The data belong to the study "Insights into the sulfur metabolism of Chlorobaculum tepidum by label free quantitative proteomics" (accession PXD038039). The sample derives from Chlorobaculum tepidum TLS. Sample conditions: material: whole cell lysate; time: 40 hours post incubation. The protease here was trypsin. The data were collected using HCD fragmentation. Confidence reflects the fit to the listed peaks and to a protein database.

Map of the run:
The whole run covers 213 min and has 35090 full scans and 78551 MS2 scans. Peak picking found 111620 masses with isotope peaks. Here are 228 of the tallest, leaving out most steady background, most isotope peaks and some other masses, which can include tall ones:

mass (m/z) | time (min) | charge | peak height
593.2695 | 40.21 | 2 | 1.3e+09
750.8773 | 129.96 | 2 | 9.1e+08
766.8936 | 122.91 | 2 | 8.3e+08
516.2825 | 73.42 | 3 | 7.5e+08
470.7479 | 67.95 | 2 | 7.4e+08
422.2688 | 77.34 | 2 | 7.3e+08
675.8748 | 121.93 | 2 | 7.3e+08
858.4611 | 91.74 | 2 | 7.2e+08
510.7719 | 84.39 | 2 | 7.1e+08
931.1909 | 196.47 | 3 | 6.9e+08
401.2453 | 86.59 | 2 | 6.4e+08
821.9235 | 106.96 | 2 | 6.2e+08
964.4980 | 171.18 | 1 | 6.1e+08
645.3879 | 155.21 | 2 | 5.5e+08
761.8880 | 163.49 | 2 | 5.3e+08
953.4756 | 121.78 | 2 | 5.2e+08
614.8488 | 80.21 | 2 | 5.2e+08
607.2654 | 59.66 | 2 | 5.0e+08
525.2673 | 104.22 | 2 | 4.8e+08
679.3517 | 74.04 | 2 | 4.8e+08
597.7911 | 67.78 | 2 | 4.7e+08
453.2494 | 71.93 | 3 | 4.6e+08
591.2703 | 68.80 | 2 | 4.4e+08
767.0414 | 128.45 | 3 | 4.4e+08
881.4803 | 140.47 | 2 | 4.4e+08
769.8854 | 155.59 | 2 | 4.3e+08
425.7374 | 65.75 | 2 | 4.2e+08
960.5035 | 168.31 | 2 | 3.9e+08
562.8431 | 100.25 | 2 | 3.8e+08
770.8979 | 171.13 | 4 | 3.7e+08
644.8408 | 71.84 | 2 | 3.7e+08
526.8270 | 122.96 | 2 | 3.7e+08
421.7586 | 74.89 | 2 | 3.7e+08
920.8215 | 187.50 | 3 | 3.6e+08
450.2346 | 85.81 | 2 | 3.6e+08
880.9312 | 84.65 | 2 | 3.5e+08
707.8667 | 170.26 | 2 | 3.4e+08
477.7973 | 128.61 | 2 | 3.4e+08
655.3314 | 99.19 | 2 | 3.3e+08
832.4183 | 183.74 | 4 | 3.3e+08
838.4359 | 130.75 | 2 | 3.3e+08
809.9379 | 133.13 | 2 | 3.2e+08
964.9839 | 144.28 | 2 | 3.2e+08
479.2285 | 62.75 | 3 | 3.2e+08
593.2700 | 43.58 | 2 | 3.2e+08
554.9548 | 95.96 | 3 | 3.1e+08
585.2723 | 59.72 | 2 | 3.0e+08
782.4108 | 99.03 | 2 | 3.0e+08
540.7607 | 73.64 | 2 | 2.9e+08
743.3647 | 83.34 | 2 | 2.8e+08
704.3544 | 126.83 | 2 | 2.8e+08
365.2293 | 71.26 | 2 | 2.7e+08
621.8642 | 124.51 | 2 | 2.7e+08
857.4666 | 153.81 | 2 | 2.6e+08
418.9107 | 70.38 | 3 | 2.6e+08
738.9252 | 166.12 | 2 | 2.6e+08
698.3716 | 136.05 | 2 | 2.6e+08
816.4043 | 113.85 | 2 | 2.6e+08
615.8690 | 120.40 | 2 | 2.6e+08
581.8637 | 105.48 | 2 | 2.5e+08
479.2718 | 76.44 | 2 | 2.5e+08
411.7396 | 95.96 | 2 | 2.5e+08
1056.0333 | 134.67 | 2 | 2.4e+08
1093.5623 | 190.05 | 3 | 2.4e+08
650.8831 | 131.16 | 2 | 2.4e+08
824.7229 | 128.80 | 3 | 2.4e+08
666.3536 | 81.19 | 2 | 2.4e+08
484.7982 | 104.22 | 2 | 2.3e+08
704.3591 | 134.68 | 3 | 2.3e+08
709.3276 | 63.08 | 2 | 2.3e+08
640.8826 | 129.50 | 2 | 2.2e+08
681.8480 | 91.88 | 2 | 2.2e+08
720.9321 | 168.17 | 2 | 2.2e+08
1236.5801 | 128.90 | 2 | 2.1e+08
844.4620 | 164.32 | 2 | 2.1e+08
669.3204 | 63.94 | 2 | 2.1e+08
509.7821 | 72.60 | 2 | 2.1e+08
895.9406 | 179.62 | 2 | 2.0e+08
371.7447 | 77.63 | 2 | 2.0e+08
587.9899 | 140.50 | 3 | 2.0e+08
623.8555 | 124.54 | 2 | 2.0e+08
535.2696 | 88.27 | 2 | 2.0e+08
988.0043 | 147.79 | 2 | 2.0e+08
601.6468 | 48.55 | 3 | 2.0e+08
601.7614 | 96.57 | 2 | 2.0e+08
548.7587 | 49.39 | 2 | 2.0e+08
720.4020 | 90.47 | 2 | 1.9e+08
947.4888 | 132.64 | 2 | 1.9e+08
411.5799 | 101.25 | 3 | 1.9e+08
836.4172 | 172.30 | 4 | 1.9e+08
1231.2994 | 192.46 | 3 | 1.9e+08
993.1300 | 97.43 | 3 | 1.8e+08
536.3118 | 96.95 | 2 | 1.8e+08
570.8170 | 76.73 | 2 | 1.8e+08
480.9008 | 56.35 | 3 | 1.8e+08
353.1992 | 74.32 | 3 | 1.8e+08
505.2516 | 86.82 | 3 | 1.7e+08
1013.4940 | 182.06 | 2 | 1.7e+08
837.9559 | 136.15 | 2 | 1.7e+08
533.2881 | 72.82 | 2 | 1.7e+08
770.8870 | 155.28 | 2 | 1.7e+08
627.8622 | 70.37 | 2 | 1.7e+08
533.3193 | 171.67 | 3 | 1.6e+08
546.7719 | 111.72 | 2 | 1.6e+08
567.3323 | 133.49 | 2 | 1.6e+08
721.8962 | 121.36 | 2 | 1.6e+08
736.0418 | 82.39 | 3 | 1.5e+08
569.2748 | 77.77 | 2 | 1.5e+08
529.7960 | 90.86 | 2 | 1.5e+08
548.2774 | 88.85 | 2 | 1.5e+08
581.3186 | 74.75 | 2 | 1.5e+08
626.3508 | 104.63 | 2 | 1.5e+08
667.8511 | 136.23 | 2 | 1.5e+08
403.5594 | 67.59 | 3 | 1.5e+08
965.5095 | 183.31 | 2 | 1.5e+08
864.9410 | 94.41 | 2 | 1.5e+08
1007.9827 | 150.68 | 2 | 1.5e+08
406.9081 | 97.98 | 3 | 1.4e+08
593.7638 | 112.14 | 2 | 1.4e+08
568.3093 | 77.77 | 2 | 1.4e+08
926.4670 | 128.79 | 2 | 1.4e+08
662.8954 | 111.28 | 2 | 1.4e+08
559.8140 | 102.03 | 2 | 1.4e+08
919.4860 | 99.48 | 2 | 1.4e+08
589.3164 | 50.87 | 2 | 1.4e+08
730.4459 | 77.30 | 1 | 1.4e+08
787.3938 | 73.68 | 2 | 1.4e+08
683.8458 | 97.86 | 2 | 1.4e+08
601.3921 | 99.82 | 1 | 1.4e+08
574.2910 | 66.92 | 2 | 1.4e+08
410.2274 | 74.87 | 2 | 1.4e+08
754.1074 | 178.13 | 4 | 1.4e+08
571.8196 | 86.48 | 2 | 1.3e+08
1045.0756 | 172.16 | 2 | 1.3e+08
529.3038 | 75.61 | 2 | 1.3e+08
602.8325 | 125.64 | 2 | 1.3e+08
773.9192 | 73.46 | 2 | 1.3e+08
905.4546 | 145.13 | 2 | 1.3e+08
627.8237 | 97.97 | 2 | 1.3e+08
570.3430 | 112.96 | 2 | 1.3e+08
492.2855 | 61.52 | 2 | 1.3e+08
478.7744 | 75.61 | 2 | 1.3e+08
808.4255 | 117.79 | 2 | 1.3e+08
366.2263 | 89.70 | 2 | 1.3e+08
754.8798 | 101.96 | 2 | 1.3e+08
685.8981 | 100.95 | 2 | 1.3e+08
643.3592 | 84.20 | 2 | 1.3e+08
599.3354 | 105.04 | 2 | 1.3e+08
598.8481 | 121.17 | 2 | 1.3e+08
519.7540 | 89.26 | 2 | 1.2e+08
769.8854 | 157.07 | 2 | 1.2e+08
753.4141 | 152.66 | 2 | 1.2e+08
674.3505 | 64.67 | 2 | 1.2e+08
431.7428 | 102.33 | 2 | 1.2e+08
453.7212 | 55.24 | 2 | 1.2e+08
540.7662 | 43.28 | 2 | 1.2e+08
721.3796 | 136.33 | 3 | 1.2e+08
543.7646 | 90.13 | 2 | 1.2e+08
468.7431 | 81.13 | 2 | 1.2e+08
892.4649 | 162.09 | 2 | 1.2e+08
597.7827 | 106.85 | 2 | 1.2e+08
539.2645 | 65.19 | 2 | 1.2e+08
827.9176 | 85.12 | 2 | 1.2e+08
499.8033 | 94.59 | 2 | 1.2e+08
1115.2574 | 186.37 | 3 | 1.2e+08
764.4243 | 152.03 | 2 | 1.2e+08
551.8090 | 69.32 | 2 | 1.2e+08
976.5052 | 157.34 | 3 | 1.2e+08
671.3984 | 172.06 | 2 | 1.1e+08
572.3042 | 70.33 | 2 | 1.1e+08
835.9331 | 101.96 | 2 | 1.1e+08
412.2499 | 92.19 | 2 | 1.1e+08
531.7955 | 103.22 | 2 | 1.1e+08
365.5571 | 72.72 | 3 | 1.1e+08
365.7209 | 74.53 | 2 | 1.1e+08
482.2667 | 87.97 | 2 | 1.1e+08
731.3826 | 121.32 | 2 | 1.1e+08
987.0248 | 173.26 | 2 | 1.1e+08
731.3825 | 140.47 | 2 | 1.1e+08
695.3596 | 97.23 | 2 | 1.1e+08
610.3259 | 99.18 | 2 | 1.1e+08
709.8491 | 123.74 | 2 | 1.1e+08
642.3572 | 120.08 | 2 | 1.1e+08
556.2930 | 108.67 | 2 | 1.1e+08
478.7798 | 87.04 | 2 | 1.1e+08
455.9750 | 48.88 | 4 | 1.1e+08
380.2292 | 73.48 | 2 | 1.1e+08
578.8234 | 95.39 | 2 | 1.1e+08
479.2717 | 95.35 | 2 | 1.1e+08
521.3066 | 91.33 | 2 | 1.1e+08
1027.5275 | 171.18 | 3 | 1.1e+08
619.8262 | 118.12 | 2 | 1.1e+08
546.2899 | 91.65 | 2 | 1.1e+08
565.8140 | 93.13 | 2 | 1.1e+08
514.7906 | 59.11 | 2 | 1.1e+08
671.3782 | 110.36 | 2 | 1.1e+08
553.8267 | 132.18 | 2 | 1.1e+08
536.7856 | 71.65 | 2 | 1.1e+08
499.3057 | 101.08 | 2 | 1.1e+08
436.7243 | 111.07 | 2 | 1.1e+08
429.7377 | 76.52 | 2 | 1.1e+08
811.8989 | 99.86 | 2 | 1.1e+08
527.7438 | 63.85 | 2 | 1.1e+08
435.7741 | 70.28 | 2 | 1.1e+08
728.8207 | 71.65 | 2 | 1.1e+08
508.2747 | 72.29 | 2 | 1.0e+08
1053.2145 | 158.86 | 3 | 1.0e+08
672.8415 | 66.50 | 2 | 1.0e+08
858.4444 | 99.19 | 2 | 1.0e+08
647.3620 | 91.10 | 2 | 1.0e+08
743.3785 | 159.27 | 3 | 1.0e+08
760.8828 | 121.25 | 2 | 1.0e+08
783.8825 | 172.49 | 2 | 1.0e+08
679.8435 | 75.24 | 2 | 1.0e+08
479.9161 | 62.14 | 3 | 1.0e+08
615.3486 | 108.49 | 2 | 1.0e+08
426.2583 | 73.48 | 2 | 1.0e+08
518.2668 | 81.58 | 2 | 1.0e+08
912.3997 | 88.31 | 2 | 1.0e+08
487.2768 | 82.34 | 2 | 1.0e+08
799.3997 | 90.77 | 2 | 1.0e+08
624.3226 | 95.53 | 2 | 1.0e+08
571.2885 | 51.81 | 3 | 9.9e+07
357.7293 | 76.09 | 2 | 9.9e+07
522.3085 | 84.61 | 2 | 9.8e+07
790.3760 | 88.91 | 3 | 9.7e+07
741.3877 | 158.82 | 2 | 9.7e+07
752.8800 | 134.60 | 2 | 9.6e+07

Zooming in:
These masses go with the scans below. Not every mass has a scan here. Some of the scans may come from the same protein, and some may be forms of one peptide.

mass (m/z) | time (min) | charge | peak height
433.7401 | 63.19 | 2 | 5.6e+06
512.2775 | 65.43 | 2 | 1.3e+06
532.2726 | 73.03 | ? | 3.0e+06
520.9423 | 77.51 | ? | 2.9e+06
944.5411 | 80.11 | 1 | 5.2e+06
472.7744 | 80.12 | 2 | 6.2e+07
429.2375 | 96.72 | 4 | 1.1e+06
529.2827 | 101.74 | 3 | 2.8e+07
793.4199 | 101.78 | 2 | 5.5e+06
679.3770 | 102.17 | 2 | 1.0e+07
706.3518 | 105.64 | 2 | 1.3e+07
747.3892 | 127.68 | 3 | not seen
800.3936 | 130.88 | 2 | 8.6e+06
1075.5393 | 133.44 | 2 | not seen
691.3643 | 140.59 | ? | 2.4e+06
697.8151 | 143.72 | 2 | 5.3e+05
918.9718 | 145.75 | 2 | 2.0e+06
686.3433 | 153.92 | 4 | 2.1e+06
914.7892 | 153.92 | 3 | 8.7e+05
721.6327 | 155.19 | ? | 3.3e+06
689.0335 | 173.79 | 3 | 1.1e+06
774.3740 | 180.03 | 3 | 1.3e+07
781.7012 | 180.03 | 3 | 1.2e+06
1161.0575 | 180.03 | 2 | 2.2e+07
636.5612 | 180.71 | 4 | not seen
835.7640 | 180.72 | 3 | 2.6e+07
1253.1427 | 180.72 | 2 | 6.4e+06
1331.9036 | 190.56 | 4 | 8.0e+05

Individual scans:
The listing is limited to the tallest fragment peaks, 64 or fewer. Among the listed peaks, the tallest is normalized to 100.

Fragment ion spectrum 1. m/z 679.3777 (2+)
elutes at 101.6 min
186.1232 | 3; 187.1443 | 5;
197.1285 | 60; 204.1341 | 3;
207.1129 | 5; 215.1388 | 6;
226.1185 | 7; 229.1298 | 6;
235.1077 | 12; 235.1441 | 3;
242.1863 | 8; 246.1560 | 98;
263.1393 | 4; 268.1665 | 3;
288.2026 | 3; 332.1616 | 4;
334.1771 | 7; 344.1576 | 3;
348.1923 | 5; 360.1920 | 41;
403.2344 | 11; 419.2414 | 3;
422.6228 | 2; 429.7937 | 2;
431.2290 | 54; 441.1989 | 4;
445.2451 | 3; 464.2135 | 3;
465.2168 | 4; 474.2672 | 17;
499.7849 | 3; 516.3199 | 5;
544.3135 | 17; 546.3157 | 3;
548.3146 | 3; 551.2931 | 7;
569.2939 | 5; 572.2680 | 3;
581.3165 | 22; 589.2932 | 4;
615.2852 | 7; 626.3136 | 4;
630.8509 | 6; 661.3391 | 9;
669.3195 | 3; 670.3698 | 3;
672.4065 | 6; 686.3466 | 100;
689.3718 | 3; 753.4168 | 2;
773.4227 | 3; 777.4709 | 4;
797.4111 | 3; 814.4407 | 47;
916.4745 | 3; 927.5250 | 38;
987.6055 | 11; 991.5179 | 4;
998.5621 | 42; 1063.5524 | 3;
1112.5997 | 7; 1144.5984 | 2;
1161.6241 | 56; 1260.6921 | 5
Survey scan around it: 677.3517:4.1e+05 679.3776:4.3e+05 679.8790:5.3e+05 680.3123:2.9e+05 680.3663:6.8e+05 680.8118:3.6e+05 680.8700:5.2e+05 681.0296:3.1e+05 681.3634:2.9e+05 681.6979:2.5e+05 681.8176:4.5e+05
Best candidate: PVYALKPDLDAR
Confidence: 99%
From: DsrH protein (dsrH, Q8KE35)
Fragment annotation: 197.1285 b2, 207.1129 int YA-CO, 229.1298 y2-NH3, 235.1077 int YA, 235.1441 int VY-CO, 242.1863 int LK, 246.1560 y2, 263.1393 int VY, 334.1771 int VYA, 344.1576 y3-NH3, 348.1923 int YAL, 360.1920 b3, 403.2344 a4, 431.2290 b4, 441.1989 int PDLD, 474.2672 y4, 499.7849 y9^2+, 516.3199 a5, 544.3135 b5, 572.2680 y5-NH3, 581.3165 y10^2+, 589.2932 y5, 630.8509 y11^2+, 669.3195 y6-NH3, 670.3698 precursor-H2O^2+, 672.4065 b6, 686.3466 y6, 797.4111 y7-NH3, 814.4407 y7, 927.5250 y8, 998.5621 y9, 1112.5997 b10, 1144.5984 y10-NH3, 1161.6241 y10, 1260.6921 y11

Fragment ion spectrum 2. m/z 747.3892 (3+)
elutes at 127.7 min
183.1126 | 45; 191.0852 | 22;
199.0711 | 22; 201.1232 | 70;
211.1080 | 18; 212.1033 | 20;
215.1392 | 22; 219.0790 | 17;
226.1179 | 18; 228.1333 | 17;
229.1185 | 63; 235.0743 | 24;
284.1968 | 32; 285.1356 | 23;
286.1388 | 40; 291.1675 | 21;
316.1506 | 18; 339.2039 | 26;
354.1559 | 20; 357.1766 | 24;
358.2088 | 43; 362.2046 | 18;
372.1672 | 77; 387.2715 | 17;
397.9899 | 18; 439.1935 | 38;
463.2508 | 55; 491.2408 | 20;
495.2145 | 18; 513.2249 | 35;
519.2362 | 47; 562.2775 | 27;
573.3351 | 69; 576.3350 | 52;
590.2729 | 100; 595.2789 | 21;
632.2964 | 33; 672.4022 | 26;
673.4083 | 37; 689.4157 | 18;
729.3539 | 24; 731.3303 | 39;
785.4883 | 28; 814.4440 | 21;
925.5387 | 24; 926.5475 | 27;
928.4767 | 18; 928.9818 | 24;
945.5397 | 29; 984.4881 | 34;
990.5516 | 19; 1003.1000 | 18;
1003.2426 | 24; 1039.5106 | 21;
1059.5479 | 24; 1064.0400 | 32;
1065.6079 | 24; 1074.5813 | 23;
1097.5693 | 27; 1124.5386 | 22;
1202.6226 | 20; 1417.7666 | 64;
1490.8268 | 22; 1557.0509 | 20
Best candidate: LDGVETAHPFVEGQAIITASGK
Confidence: 99%
From: ABC transporter permease (CT1102, Q8KDF0)
Fragment annotation: 201.1232 a2, 211.1080 b2-H2O, 229.1185 b2, 286.1388 b3, 291.1675 y3, 362.2046 y4, 439.1935 int ETAH, 463.2508 y5, 576.3350 y6, 672.4022 y7-NH3, 689.4157 y7, 928.4767 y18^2+, 928.9818 y18^2+ M+1, 945.5397 y10, 1064.0400 y21^2+, 1074.5813 y11, 1417.7666 y14
Likely also present: LNEM[+15.9949]GM[+15.9949]LVGEIVR (2+), giving 228.1333 b2, 357.1766 b3, 387.2715 y3, 573.3351 y5, 785.4883 y7

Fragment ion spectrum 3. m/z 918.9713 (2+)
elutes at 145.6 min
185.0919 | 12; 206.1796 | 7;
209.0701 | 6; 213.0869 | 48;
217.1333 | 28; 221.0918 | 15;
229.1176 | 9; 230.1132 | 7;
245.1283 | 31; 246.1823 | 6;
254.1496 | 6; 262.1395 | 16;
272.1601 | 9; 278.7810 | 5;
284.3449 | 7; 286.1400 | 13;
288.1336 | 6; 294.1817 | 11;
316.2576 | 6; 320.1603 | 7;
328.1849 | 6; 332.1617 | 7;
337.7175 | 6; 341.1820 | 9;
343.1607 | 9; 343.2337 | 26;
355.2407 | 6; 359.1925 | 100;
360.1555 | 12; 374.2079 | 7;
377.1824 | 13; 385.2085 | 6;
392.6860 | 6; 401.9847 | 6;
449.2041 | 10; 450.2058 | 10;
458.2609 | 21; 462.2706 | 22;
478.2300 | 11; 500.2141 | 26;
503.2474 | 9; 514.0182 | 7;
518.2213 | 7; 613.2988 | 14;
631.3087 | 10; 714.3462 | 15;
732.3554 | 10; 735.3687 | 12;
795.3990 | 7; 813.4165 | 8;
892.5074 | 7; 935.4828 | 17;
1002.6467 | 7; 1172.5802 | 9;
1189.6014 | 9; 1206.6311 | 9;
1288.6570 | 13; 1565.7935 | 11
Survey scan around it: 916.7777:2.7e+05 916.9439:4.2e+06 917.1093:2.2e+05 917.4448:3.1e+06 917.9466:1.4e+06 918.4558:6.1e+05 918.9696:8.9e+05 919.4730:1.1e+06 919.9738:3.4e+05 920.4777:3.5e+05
Best candidate: TGLPDFGTITVNYVPDK
Confidence: 90%
From: NADPH-dependent 7-cyano-7-deazaguanine reductase (queF, Q9F719)
Fragment annotation: 254.1496 b3-H2O, 262.1395 y2, 272.1601 b3, 341.1820 y3-H2O, 359.1925 y3, 360.1555 int PDF, 377.1824 int VNY, 458.2609 y4, 478.2300 int TVNY, 518.2213 int PDFGT, 613.2988 b6-H2O, 631.3087 b6, 735.3687 y6, 935.4828 y8, 1189.6014 y11-NH3, 1206.6311 y11, 1565.7935 y14

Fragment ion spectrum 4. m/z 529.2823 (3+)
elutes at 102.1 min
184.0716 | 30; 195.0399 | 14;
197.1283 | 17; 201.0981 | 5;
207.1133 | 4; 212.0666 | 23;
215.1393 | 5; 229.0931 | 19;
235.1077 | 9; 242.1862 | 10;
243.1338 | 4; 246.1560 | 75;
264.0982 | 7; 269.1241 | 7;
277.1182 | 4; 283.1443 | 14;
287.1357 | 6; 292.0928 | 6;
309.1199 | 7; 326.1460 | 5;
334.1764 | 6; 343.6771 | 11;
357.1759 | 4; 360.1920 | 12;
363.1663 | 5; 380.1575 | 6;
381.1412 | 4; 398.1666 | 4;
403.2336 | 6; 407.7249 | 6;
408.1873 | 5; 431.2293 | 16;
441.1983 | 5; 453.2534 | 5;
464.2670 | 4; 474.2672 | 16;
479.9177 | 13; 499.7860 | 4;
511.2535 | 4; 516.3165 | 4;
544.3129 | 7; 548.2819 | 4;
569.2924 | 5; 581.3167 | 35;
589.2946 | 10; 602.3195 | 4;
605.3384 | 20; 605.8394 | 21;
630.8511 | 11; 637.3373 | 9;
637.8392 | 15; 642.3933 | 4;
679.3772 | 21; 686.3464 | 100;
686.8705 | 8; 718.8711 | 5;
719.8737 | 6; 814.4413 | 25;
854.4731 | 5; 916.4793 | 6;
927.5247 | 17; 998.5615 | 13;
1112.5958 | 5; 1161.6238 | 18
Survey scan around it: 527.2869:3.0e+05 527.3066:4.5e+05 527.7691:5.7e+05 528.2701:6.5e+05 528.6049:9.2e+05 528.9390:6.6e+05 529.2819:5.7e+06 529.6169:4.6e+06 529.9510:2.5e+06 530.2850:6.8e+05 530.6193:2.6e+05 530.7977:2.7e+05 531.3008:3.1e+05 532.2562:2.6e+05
Compared with scan 1, this peptide measures about 228.08 Da heavier. The peaks in common include that scan's y6, y7, y8, y9, y9^2+, y10, y10^2+ and y11^2+.
Best candidate: NNPVYALKPDLDAR
Confidence: 99%
From: DsrH protein (dsrH, Q8KE35)
Fragment annotation: 197.1283 int PV, 201.0981 a2, 207.1133 int YA-CO, 212.0666 b2-NH3, 229.0931 b2, 235.1077 int YA, 242.1862 int LK, 246.1560 y2, 309.1199 b3-NH3, 326.1460 b3, 334.1764 int VYA, 343.6771 y6^2+, 360.1920 int PVY, 407.7249 y7^2+, 408.1873 b4-NH3, 431.2293 int PVYA, 441.1983 int PDLD, 453.2534 y12^3+, 464.2670 y8^2+, 474.2672 y4, 499.7860 y9^2+, 544.3129 int PVYAL, 548.2819 b10-NH3^2+, 581.3167 y10^2+, 589.2946 y5, 630.8511 y11^2+, 679.3772 y12^2+, 686.3464 y6, 814.4413 y7, 927.5247 y8, 998.5615 y9, 1161.6238 y10

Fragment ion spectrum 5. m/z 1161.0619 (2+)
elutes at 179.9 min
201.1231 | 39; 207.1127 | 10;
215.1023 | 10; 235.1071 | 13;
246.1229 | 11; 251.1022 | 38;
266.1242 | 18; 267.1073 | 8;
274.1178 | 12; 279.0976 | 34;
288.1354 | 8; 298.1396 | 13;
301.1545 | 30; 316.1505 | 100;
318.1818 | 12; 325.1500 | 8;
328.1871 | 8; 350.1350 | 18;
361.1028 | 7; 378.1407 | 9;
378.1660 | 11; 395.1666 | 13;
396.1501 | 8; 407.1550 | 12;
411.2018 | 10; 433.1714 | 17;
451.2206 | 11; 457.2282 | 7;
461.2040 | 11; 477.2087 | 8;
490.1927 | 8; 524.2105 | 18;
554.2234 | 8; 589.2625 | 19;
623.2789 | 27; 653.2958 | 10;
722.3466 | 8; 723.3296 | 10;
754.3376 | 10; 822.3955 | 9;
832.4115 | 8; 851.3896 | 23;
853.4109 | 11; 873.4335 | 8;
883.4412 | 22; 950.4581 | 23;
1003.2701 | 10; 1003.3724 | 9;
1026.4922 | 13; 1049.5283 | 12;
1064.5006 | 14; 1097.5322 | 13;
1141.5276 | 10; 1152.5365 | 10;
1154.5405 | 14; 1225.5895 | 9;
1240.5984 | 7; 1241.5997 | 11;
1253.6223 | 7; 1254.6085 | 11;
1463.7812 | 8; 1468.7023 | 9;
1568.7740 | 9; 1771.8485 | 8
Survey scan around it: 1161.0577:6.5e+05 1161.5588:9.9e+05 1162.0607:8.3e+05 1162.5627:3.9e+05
Best candidate: TVDYAGFVDLVEEHQVNSWL
Confidence: 90%
From: DsrH protein (dsrH, Q8KE35)
Fragment annotation: 201.1231 b2, 298.1396 b3-H2O, 316.1505 b3, 318.1818 y2, 328.1871 int VDL, 350.1350 int DYA, 378.1407 int EEH-H2O, 378.1660 int VDY, 395.1666 int EHQ, 396.1501 int EEH, 407.1550 int DYAG, 457.2282 int DLVE, 461.2040 b4-H2O, 524.2105 int EEHQ, 589.2625 b6-H2O, 754.3376 b7, 853.4109 b8, 883.4412 y7, 1141.5276 y9, 1152.5365 precursor-NH3^2+, 1240.5984 y10, 1241.5997 y10 M+1, 1468.7023 y12, 1771.8485 y15

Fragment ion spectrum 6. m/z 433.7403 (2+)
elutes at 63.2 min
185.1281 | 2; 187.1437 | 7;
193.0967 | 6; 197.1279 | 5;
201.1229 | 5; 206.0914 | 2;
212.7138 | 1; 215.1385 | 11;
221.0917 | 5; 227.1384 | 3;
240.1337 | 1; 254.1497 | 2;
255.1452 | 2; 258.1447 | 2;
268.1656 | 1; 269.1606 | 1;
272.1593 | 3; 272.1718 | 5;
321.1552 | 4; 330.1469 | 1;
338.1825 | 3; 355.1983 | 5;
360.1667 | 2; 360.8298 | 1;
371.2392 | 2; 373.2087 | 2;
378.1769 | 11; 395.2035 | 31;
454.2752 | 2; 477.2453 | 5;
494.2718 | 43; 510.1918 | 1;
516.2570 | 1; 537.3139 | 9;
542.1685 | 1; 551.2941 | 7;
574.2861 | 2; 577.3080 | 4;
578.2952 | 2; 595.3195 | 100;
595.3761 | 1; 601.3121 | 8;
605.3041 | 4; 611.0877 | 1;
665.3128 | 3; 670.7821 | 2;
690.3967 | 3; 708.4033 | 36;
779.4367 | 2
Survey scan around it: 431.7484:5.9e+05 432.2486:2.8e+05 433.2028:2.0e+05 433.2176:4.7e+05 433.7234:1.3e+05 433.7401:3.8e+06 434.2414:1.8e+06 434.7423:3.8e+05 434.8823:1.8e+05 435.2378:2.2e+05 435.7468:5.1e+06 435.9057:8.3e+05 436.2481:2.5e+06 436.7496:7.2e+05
Best candidate: SAITVGYR
Confidence: 99%
From: Acyloxyacyl hydrolase (CT2270, Q8KA97)
Fragment annotation: 185.1281 int AI, 187.1437 int IT-CO, 193.0967 int GY-CO, 197.1279 int IT-H2O, 201.1229 int TV, 215.1385 int IT, 221.0917 int GY, 240.1337 int TVG-H2O, 254.1497 b3-H2O, 258.1447 int TVG, 272.1593 b3, 321.1552 y2-NH3, 338.1825 y2, 355.1983 b4-H2O, 373.2087 b4, 378.1769 y3-NH3, 395.2035 y3, 477.2453 y4-NH3, 494.2718 y4, 577.3080 y5-H2O, 578.2952 y5-NH3, 595.3195 y5, 690.3967 y6-H2O, 708.4033 y6, 779.4367 y7

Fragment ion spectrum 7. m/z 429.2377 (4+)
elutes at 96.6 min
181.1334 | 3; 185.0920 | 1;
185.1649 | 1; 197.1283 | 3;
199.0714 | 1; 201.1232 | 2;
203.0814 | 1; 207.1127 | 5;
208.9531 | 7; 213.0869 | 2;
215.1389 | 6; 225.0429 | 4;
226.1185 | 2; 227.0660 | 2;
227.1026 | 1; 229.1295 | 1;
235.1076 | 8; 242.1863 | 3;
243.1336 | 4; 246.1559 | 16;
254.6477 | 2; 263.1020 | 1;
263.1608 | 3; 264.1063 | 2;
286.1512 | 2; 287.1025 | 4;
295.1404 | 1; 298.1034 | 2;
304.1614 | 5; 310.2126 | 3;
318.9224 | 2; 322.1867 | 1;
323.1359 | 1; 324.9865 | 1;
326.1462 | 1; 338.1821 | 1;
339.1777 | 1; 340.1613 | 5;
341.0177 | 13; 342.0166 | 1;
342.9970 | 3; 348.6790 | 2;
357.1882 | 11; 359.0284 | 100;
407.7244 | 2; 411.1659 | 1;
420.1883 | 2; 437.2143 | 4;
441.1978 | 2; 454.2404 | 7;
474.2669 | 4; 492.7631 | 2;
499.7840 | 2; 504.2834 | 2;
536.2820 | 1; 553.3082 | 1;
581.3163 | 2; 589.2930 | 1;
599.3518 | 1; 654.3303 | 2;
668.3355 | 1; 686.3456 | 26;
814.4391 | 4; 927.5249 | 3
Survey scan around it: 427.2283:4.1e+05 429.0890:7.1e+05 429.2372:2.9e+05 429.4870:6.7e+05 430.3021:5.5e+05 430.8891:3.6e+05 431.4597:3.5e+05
Against scan 4, the neutral mass is about 128.10 Da heavier. Recurring here: that scan's y4, y5, y6, y7, y7^2+, y8, y9^2+ and y10^2+. Shifted by that mass: scan 4's b2 to 357.1882 (b3 here), b3 to 454.2404 (b4 here).
Best candidate: KNNPVYALKPDLDAR
Confidence: 99%
From: DsrH protein (dsrH, Q8KE35)
Fragment annotation: 226.1185 b2-NH3, 229.1295 y2-NH3, 246.1559 y2, 326.1462 int NNP, 339.1777 b3-H2O, 340.1613 b3-NH3, 357.1882 b3, 407.7244 y7^2+, 437.2143 b4-NH3, 441.1978 int PDLD, 454.2404 b4, 474.2669 y4, 499.7840 y9^2+, 536.2820 b5-NH3, 553.3082 b5, 581.3163 y10^2+, 589.2930 y5, 668.3355 y6-H2O, 686.3456 y6, 814.4391 y7, 927.5249 y8

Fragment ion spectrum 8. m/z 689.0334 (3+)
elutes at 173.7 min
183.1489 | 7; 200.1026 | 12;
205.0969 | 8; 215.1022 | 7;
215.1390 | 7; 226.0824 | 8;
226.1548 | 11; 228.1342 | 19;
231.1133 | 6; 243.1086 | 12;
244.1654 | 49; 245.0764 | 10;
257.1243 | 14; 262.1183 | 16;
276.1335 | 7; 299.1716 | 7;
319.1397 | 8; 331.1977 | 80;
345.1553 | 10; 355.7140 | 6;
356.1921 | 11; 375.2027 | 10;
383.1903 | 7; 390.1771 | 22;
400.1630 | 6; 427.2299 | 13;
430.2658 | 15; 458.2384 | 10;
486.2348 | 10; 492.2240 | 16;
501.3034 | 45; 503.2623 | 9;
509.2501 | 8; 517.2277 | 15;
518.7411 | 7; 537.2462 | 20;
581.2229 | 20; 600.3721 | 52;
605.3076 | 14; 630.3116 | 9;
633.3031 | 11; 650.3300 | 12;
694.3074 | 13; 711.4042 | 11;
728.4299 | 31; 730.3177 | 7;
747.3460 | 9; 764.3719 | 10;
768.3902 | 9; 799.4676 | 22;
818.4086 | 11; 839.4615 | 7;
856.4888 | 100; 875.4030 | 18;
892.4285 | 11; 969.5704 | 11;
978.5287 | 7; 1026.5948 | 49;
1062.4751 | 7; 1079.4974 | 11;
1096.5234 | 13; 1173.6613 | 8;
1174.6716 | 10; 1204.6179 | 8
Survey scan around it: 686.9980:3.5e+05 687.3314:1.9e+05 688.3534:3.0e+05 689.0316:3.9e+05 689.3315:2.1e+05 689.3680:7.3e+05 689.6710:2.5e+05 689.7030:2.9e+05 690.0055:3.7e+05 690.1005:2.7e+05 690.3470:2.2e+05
Best candidate: AGFNFLNQFGLGAQVAVSPK
Confidence: 99%
From: Acyloxyacyl hydrolase (CT2270, Q8KA97)
Fragment annotation: 200.1026 int AQ, 205.0969 int GF, 226.1548 y2-H2O, 228.1342 int LN, 243.1086 int NQ, 244.1654 y2, 257.1243 int GAQ, 262.1183 int FN, 276.1335 b3, 299.1716 int AQV, 319.1397 int GFN, 331.1977 y3, 355.7140 y7-H2O^2+, 356.1921 int LNQ, 375.2027 int NFL, 390.1771 b4, 430.2658 y4, 501.3034 y5, 503.2623 int FLNQ, 509.2501 a5, 537.2462 b5, 600.3721 y6, 633.3031 b6-NH3, 650.3300 b6, 711.4042 y7-NH3, 728.4299 y7, 747.3460 b7-NH3, 764.3719 b7, 799.4676 y8, 839.4615 y9-NH3, 856.4888 y9, 875.4030 b8-NH3, 892.4285 b8, 969.5704 y10, 1026.5948 y11, 1079.4974 b10-NH3, 1096.5234 b10, 1173.6613 y12, 1174.6716 y12 M+1

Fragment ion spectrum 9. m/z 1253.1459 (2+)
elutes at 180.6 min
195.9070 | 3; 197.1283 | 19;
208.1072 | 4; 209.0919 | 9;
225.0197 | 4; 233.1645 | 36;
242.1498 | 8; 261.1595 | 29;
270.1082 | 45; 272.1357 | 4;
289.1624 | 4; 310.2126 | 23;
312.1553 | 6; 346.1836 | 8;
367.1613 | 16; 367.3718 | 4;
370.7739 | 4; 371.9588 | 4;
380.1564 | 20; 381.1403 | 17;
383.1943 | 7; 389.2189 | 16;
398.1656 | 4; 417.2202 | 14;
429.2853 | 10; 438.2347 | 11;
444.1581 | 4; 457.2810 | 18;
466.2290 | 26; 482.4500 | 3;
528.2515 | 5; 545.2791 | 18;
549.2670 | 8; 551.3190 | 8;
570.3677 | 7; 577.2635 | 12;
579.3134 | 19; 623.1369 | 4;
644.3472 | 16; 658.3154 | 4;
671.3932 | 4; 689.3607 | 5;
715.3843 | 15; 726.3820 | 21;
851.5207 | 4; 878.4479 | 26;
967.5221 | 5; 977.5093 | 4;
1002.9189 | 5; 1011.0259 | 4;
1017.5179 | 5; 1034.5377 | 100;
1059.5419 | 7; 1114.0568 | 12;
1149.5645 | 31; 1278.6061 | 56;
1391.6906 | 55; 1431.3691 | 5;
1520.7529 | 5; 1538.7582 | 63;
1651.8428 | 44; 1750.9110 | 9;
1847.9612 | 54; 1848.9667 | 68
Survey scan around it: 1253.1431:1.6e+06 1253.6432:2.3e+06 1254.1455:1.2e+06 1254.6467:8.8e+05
Best candidate: FLQPGDPVLFIEDGVYAVQAGNR
Confidence: 99%
From: DsrH protein (dsrH, Q8KE35)
Fragment annotation: 197.1283 int PV, 233.1645 a2, 242.1498 int LQ, 261.1595 b2, 270.1082 int PGD, 272.1357 y2-NH3, 289.1624 y2, 310.2126 int PVL, 312.1553 int DPV, 346.1836 y3, 367.1613 int PGDP, 389.2189 b3, 398.1656 int QPGD, 417.2202 y4, 457.2810 int PVLF, 466.2290 int PGDPV, 528.2515 y5-NH3, 545.2791 y5, 570.3677 int PVLFI, 579.3134 int PGDPVL, 644.3472 y6, 658.3154 b6, 715.3843 y7, 878.4479 y8, 967.5221 b9, 977.5093 y9, 1017.5179 y10-NH3, 1034.5377 y10, 1114.0568 y21-H2O^2+, 1149.5645 y11, 1278.6061 y12, 1391.6906 y13, 1520.7529 y14-H2O, 1538.7582 y14, 1651.8428 y15, 1750.9110 y16, 1847.9612 y17, 1848.9667 y17 M+1

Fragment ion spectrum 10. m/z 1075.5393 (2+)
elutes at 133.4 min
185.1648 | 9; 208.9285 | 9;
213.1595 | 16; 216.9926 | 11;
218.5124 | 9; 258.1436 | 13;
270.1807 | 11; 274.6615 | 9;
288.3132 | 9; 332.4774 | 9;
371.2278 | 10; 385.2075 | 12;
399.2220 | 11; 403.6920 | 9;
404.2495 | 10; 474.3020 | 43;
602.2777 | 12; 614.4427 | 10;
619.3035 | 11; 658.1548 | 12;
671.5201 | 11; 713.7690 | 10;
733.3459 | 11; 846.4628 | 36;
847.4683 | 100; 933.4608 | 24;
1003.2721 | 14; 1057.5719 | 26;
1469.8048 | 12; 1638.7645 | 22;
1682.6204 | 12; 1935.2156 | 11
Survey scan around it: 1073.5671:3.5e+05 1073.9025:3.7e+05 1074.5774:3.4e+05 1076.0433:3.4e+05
Best candidate: LVGEIGSGPMYLSINSAEQGK
Confidence: 90%
From: Acyloxyacyl hydrolase (CT2270, Q8KA97)
Fragment annotation: 185.1648 a2, 213.1595 b2, 258.1436 int IGS, 270.1807 b3, 371.2278 a4, 399.2220 b4, 602.2777 y6-NH3, 619.3035 y6, 733.3459 y7, 933.4608 y9, 1638.7645 y16

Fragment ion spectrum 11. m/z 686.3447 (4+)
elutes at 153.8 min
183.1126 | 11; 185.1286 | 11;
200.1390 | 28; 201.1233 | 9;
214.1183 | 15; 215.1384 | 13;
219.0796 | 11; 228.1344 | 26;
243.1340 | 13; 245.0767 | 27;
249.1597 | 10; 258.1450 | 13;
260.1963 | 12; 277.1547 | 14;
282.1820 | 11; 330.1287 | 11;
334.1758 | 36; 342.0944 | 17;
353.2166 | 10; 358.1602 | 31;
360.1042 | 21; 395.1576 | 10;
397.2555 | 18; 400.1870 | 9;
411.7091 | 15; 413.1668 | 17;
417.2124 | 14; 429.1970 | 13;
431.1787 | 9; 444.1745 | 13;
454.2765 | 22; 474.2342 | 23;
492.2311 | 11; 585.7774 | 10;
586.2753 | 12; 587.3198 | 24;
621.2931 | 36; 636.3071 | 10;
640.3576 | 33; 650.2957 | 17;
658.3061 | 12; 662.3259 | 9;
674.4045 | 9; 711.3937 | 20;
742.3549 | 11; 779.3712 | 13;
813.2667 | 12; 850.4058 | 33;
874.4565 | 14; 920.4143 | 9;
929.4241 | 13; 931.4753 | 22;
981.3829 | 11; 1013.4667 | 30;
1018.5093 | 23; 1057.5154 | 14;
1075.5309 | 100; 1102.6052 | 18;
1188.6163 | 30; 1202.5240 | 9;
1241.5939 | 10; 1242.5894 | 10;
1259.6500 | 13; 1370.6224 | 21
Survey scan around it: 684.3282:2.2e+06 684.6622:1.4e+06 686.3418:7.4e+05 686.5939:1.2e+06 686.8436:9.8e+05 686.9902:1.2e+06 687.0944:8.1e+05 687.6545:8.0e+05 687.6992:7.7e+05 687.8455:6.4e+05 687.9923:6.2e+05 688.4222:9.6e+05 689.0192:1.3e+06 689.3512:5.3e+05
Best candidate: APTATHDGVYLDEIAIGSGYAWGHLK
Confidence: 99%
From: Acyloxyacyl hydrolase (CT2270, Q8KA97)
Fragment annotation: 185.1286 int IA, 215.1384 int EI-CO, 243.1340 int EI, 245.0767 int DE, 249.1597 int YL-CO, 258.1450 int IGS, 260.1963 y2, 277.1547 int YL, 358.1602 int LDE, 397.2555 y3, 429.1970 int DEIA, 454.2765 y4, 621.2931 b12^2+, 640.3576 y5, 711.3937 y6, 742.3549 b14^2+, 850.4058 b9, 874.4565 y7, 931.4753 y8, 1013.4667 b10, 1018.5093 y9, 1057.5154 y10-H2O, 1075.5309 y10, 1188.6163 y11, 1259.6500 y12, 1370.6224 b13

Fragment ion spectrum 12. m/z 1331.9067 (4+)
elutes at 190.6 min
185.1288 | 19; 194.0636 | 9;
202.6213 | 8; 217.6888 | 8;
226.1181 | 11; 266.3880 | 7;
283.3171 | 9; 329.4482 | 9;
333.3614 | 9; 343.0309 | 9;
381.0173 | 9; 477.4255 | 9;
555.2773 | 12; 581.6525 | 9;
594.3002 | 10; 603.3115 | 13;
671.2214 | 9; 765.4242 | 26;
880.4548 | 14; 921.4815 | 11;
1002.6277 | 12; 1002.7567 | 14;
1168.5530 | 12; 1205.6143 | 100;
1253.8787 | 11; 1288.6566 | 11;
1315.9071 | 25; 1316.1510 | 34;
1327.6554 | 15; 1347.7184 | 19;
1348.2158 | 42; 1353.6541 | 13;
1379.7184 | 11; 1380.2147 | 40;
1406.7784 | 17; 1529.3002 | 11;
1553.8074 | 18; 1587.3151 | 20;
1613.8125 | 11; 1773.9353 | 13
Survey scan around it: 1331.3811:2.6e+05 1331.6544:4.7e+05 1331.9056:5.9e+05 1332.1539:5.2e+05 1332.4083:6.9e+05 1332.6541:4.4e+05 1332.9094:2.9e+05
Best candidate: unassigned

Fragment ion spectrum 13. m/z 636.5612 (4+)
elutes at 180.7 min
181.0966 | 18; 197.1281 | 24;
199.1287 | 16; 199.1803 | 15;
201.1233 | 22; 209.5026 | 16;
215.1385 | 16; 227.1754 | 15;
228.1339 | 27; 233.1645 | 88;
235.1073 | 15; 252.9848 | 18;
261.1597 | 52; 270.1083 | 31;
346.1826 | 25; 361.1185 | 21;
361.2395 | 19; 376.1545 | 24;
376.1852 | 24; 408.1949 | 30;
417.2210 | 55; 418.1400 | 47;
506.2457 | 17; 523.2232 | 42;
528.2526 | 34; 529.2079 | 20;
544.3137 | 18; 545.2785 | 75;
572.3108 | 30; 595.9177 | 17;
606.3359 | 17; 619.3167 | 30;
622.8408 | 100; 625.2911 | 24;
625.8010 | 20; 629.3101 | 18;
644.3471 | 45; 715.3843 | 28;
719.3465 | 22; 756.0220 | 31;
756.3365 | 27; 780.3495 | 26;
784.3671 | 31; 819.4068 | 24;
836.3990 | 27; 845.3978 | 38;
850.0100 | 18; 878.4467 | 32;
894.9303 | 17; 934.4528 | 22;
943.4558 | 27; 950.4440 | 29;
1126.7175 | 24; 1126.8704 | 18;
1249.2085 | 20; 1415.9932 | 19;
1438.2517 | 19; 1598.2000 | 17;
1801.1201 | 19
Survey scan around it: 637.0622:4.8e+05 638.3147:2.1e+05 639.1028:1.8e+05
Best candidate: FLQPGDPVLFIEDGVYAVQAGNR with a calcium ion in place of two protons (+37.947 Da); the site is not settled
Confidence: 40%
From: DsrH protein (dsrH, Q8KE35), if the peptide is right
Fragment annotation: 233.1645 a2, 261.1597 b2, 270.1083 int PGD, 346.1826 y3, 417.2210 y4, 528.2526 y5-NH3, 545.2785 y5, 644.3471 y6, 715.3843 y7, 780.3495 y14-NH3^2+, 836.3990 y15-H2O^2+, 845.3978 y15^2+, 878.4467 y8, 894.9303 y16^2+, 934.4528 y17-H2O^2+, 943.4558 y17^2+

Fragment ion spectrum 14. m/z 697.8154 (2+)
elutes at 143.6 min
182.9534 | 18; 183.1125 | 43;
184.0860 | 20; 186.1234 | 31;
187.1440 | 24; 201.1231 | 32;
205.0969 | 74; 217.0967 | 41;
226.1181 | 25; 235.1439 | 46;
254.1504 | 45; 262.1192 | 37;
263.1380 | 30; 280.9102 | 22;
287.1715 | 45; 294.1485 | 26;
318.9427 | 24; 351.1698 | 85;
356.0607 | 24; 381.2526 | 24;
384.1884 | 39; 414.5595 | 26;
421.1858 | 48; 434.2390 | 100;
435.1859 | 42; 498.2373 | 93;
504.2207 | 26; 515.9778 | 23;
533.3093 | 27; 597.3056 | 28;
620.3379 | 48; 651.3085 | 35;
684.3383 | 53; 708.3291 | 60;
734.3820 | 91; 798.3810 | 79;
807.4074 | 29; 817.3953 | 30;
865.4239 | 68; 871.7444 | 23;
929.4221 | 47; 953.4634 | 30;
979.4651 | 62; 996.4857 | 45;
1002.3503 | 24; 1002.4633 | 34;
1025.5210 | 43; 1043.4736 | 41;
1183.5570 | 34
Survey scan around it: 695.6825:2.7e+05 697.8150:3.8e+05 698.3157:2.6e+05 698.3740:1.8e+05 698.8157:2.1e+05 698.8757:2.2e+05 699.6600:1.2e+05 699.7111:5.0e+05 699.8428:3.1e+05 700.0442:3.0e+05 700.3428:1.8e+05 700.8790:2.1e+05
Best candidate: FGFNMNSVFGM[+15.9949]K
Confidence: 99%
From: Acyloxyacyl hydrolase (CT2270, Q8KA97)
Fragment annotation: 205.0969 b2, 287.1715 y3-CH4SO, 294.1485 y2, 351.1698 y3, 434.2390 y4-CH4SO, 498.2373 y4, 533.3093 y5-CH4SO, 597.3056 y5, 620.3379 y6-CH4SO, 684.3383 y6, 734.3820 y7-CH4SO, 798.3810 y7, 865.4239 y8-CH4SO, 929.4221 y8, 979.4651 y9-CH4SO, 1043.4736 y9, 1183.5570 y11-CH4SO

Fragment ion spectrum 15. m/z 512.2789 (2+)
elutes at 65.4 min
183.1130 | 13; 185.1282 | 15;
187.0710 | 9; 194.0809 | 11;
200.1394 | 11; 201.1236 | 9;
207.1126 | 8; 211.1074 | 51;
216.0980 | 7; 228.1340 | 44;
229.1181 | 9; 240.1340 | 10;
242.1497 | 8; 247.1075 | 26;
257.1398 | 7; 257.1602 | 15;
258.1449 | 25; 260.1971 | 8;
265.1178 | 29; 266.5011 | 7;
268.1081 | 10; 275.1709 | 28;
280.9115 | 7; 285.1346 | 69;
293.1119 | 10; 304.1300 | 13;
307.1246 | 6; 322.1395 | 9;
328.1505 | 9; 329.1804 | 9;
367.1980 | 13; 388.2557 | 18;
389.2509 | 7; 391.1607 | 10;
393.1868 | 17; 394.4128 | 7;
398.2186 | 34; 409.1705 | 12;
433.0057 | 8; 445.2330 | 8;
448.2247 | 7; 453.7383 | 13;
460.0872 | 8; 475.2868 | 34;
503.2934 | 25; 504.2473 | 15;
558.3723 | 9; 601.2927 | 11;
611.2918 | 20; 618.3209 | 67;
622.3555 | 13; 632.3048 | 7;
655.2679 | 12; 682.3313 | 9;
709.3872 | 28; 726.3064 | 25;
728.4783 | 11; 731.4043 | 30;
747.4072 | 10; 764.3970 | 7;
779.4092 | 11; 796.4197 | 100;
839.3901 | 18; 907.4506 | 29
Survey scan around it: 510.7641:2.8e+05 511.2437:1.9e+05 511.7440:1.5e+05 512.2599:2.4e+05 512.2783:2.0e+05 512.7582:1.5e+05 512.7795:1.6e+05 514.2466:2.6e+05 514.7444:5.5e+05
Best candidate: VQSSFSLQK
Confidence: 99%
From: ABC transporter permease (CT1102, Q8KDF0)
Fragment annotation: 200.1394 a2, 211.1074 b2-NH3, 228.1340 b2, 257.1602 y2-H2O, 258.1449 y2-NH3, 275.1709 y2, 304.1300 int SSF-H2O, 322.1395 int SSF, 329.1804 int SLQ, 388.2557 y3, 409.1705 int SSFS, 453.7383 y8-H2O^2+, 475.2868 y4, 622.3555 y5, 709.3872 y6, 796.4197 y7, 907.4506 y8-NH3
Likely also present: EYIDNTIR (2+), giving 293.1119 b2, 389.2509 y3, 503.2934 y4, 618.3209 y5, 731.4043 y6

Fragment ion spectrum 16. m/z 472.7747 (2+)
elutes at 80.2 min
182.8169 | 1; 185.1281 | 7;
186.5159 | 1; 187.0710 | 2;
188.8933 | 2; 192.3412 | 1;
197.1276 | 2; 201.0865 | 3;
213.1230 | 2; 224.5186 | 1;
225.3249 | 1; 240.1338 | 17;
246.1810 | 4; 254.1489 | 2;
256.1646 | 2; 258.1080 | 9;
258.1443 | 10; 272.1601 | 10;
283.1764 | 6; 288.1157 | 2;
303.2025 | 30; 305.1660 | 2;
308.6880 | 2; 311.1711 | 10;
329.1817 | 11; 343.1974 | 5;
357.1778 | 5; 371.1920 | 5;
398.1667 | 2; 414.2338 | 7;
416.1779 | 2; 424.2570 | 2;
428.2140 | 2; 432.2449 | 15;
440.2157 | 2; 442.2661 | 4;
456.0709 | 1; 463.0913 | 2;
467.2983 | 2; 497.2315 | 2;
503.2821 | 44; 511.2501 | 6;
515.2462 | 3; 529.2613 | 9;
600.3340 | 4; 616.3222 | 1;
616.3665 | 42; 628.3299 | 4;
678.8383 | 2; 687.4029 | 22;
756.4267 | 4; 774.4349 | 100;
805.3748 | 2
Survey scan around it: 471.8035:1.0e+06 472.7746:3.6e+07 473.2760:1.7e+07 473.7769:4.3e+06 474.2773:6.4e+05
Best candidate: GISAIAEGVK
Confidence: 99%
From: DsrH protein (dsrH, Q8KE35)
Fragment annotation: 185.1281 int AI, 187.0710 int EG, 201.0865 int AE, 240.1338 b3-H2O, 246.1810 y2, 254.1489 int ISA-H2O, 256.1646 int AIA, 258.1080 int AEG, 258.1443 b3, 272.1601 int ISA, 303.2025 y3, 308.6880 y6^2+, 311.1711 b4-H2O, 329.1817 b4, 343.1974 int SAIA, 357.1778 int AEGV, 371.1920 int IAEG, 414.2338 y4-H2O, 424.2570 b5-H2O, 432.2449 y4, 442.2661 b5, 503.2821 y5, 616.3665 y6, 687.4029 y7, 756.4267 y8-H2O, 774.4349 y8

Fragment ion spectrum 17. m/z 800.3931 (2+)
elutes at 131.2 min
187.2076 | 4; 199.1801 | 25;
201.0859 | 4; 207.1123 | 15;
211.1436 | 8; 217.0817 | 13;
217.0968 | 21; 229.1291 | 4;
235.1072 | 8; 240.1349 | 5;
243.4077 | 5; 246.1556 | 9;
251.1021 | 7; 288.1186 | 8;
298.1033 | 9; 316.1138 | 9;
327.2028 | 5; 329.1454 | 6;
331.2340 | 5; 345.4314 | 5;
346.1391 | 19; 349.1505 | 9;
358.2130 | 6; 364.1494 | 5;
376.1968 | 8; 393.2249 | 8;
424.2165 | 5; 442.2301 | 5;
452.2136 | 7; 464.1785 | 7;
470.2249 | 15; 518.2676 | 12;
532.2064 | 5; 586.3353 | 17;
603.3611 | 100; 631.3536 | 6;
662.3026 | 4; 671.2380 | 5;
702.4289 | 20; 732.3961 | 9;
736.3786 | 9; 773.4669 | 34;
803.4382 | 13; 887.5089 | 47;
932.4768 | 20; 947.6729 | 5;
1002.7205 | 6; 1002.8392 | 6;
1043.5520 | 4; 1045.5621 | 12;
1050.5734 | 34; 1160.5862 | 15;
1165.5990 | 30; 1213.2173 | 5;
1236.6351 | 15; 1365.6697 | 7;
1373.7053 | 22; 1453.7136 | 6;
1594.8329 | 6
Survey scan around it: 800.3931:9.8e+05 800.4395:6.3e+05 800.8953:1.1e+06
Best candidate: FSEADYNAVPIFAR
Confidence: 99%
From: Acyloxyacyl hydrolase (CT2270, Q8KA97)
Fragment annotation: 201.0859 int EA, 207.1123 a2, 211.1436 int PI, 217.0817 int SE, 217.0968 b2-H2O, 229.1291 y2-NH3, 235.1072 b2, 246.1556 y2, 288.1186 int SEA, 298.1033 int EAD-H2O, 316.1138 int EAD, 346.1391 b3-H2O, 349.1505 int YNA, 358.2130 int PIF, 364.1494 b3, 376.1968 y3-NH3, 393.2249 y3, 464.1785 int ADYN, 532.2064 b5-H2O, 586.3353 y5-NH3, 603.3611 y5, 702.4289 y6, 773.4669 y7, 887.5089 y8, 1050.5734 y9, 1165.5990 y10, 1236.6351 y11, 1365.6697 y12
Likely also present: LIGGVDLEATLASGQR (2+), giving 518.2676 y5, 631.3536 y6, 732.3961 y7, 803.4382 y8, 932.4768 y9, 1045.5621 y10, 1160.5862 y11, 1373.7053 y14

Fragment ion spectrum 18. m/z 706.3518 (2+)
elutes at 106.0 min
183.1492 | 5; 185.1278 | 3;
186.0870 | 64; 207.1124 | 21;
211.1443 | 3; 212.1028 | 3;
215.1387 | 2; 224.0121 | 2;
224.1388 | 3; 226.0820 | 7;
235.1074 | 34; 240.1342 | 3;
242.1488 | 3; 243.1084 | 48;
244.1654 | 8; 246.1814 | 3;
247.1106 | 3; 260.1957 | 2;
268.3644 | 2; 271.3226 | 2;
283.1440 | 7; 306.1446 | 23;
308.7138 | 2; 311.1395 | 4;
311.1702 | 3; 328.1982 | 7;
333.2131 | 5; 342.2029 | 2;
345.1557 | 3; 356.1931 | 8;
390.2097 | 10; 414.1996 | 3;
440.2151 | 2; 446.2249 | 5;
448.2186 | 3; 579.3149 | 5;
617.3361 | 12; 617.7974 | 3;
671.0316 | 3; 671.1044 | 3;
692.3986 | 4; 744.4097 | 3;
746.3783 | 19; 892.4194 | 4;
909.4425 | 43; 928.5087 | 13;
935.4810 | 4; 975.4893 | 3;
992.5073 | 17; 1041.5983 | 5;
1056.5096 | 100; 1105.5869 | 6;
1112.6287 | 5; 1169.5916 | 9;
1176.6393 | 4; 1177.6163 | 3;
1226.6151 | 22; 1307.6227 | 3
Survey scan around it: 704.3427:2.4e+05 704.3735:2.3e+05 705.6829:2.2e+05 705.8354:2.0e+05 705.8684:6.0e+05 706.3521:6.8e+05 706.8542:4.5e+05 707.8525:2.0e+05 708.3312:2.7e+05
Best candidate: NAGIFYENITNR
Confidence: 99%
From: NADPH-dependent 7-cyano-7-deazaguanine reductase (queF, Q9F719)
Fragment annotation: 186.0870 b2, 215.1387 int IT, 226.0820 b3-NH3, 242.1488 int AGI, 243.1084 b3, 283.1440 int FY-CO, 311.1395 int FY, 328.1982 a4, 356.1931 b4, 390.2097 y3, 617.3361 y5, 746.3783 y6, 892.4194 y7-NH3, 909.4425 y7, 1056.5096 y8, 1169.5916 y9, 1226.6151 y10
Likely also present: YAALGDQIM[+15.9949]VSVK (2+), giving 235.1074 b2, 246.1814 y2, 306.1446 b3, 333.2131 y3, 579.3149 y5, 692.3986 y6, 935.4810 y8, 992.5073 y9, 1105.5869 y10

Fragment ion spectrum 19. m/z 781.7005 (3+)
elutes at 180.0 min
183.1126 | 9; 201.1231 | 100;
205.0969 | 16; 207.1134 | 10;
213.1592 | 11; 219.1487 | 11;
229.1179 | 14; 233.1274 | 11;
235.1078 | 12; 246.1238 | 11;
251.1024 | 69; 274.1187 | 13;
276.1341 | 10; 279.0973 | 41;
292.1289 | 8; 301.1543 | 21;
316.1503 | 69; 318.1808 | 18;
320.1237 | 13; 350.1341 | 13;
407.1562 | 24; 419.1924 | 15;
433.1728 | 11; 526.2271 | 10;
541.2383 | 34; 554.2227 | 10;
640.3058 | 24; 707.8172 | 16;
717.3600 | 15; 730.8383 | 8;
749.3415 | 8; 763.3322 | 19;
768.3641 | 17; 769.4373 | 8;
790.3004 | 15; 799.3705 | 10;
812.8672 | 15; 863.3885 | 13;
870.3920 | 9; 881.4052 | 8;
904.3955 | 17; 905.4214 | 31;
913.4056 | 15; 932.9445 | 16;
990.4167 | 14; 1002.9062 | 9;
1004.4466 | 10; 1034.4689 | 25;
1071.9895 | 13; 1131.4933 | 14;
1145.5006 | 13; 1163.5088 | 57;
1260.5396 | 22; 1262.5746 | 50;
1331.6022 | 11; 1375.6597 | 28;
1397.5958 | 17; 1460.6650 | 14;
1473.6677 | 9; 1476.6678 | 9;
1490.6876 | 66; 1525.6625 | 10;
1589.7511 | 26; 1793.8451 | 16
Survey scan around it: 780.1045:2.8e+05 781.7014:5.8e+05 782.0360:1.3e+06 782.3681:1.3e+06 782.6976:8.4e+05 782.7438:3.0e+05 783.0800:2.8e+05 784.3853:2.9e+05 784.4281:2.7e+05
Best candidate: unidentified

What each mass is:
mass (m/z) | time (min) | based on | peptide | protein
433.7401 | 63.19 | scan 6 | SAITVGYR | Acyloxyacyl hydrolase (Q8KA97)
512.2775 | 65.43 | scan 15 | VQSSFSLQK | ABC transporter permease (Q8KDF0)
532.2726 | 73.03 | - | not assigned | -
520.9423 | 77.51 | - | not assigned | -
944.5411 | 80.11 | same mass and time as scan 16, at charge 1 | GISAIAEGVK | dsrH
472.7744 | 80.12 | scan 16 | GISAIAEGVK | dsrH
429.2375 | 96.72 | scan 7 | KNNPVYALKPDLDAR | dsrH
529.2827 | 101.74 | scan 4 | NNPVYALKPDLDAR | dsrH
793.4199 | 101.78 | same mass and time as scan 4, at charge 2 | NNPVYALKPDLDAR | dsrH
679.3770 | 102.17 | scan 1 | PVYALKPDLDAR | dsrH
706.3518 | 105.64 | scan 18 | NAGIFYENITNR | queF
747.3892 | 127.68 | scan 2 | LDGVETAHPFVEGQAIITASGK | ABC transporter permease (Q8KDF0)
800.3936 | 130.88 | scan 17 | FSEADYNAVPIFAR | Acyloxyacyl hydrolase (Q8KA97)
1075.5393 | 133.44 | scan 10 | LVGEIGSGPMYLSINSAEQGK | Acyloxyacyl hydrolase (Q8KA97)
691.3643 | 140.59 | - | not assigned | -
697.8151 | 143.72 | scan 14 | FGFNMNSVFGM[+15.9949]K | Acyloxyacyl hydrolase (Q8KA97)
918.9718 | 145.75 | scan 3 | TGLPDFGTITVNYVPDK | queF
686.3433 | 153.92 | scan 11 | APTATHDGVYLDEIAIGSGYAWGHLK | Acyloxyacyl hydrolase (Q8KA97)
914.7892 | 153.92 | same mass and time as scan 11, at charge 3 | APTATHDGVYLDEIAIGSGYAWGHLK | Acyloxyacyl hydrolase (Q8KA97)
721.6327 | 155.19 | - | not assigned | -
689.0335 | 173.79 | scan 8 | AGFNFLNQFGLGAQVAVSPK | Acyloxyacyl hydrolase (Q8KA97)
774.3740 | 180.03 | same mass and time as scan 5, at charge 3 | TVDYAGFVDLVEEHQVNSWL | dsrH
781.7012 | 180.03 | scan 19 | not assigned | -
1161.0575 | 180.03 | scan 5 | TVDYAGFVDLVEEHQVNSWL | dsrH
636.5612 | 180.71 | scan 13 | FLQPGDPVLFIEDGVYAVQAGNR with a calcium ion in place of two protons (+37.947 Da) (unlocalised) (only a guess) | dsrH, if the peptide is right
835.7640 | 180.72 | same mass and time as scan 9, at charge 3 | FLQPGDPVLFIEDGVYAVQAGNR | dsrH
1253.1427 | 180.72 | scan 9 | FLQPGDPVLFIEDGVYAVQAGNR | dsrH
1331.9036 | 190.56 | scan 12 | not assigned | -

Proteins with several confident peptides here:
- Scans 1, 4, 5, 7, 9 and 16: 6 peptides of DsrH protein (dsrH, Q8KE35). These scans cover residues 21-43 and 54-98 of its 98 residues. Scan 13 may belong here too.
- Scans 2 and 15: 2 peptides of ABC transporter permease (CT1102, Q8KDF0). These scans cover residues 87-108 and 190-198 of its 416 residues.
- Scans 3 and 18: 2 peptides of NADPH-dependent 7-cyano-7-deazaguanine reductase (queF, Q9F719). These scans cover residues 34-50 and 67-78 of its 117 residues.
- Scans 6, 8, 10, 11, 14 and 17: 6 peptides of Acyloxyacyl hydrolase (CT2270, Q8KA97). These scans cover residues 26-77 and 121-169 of its 198 residues.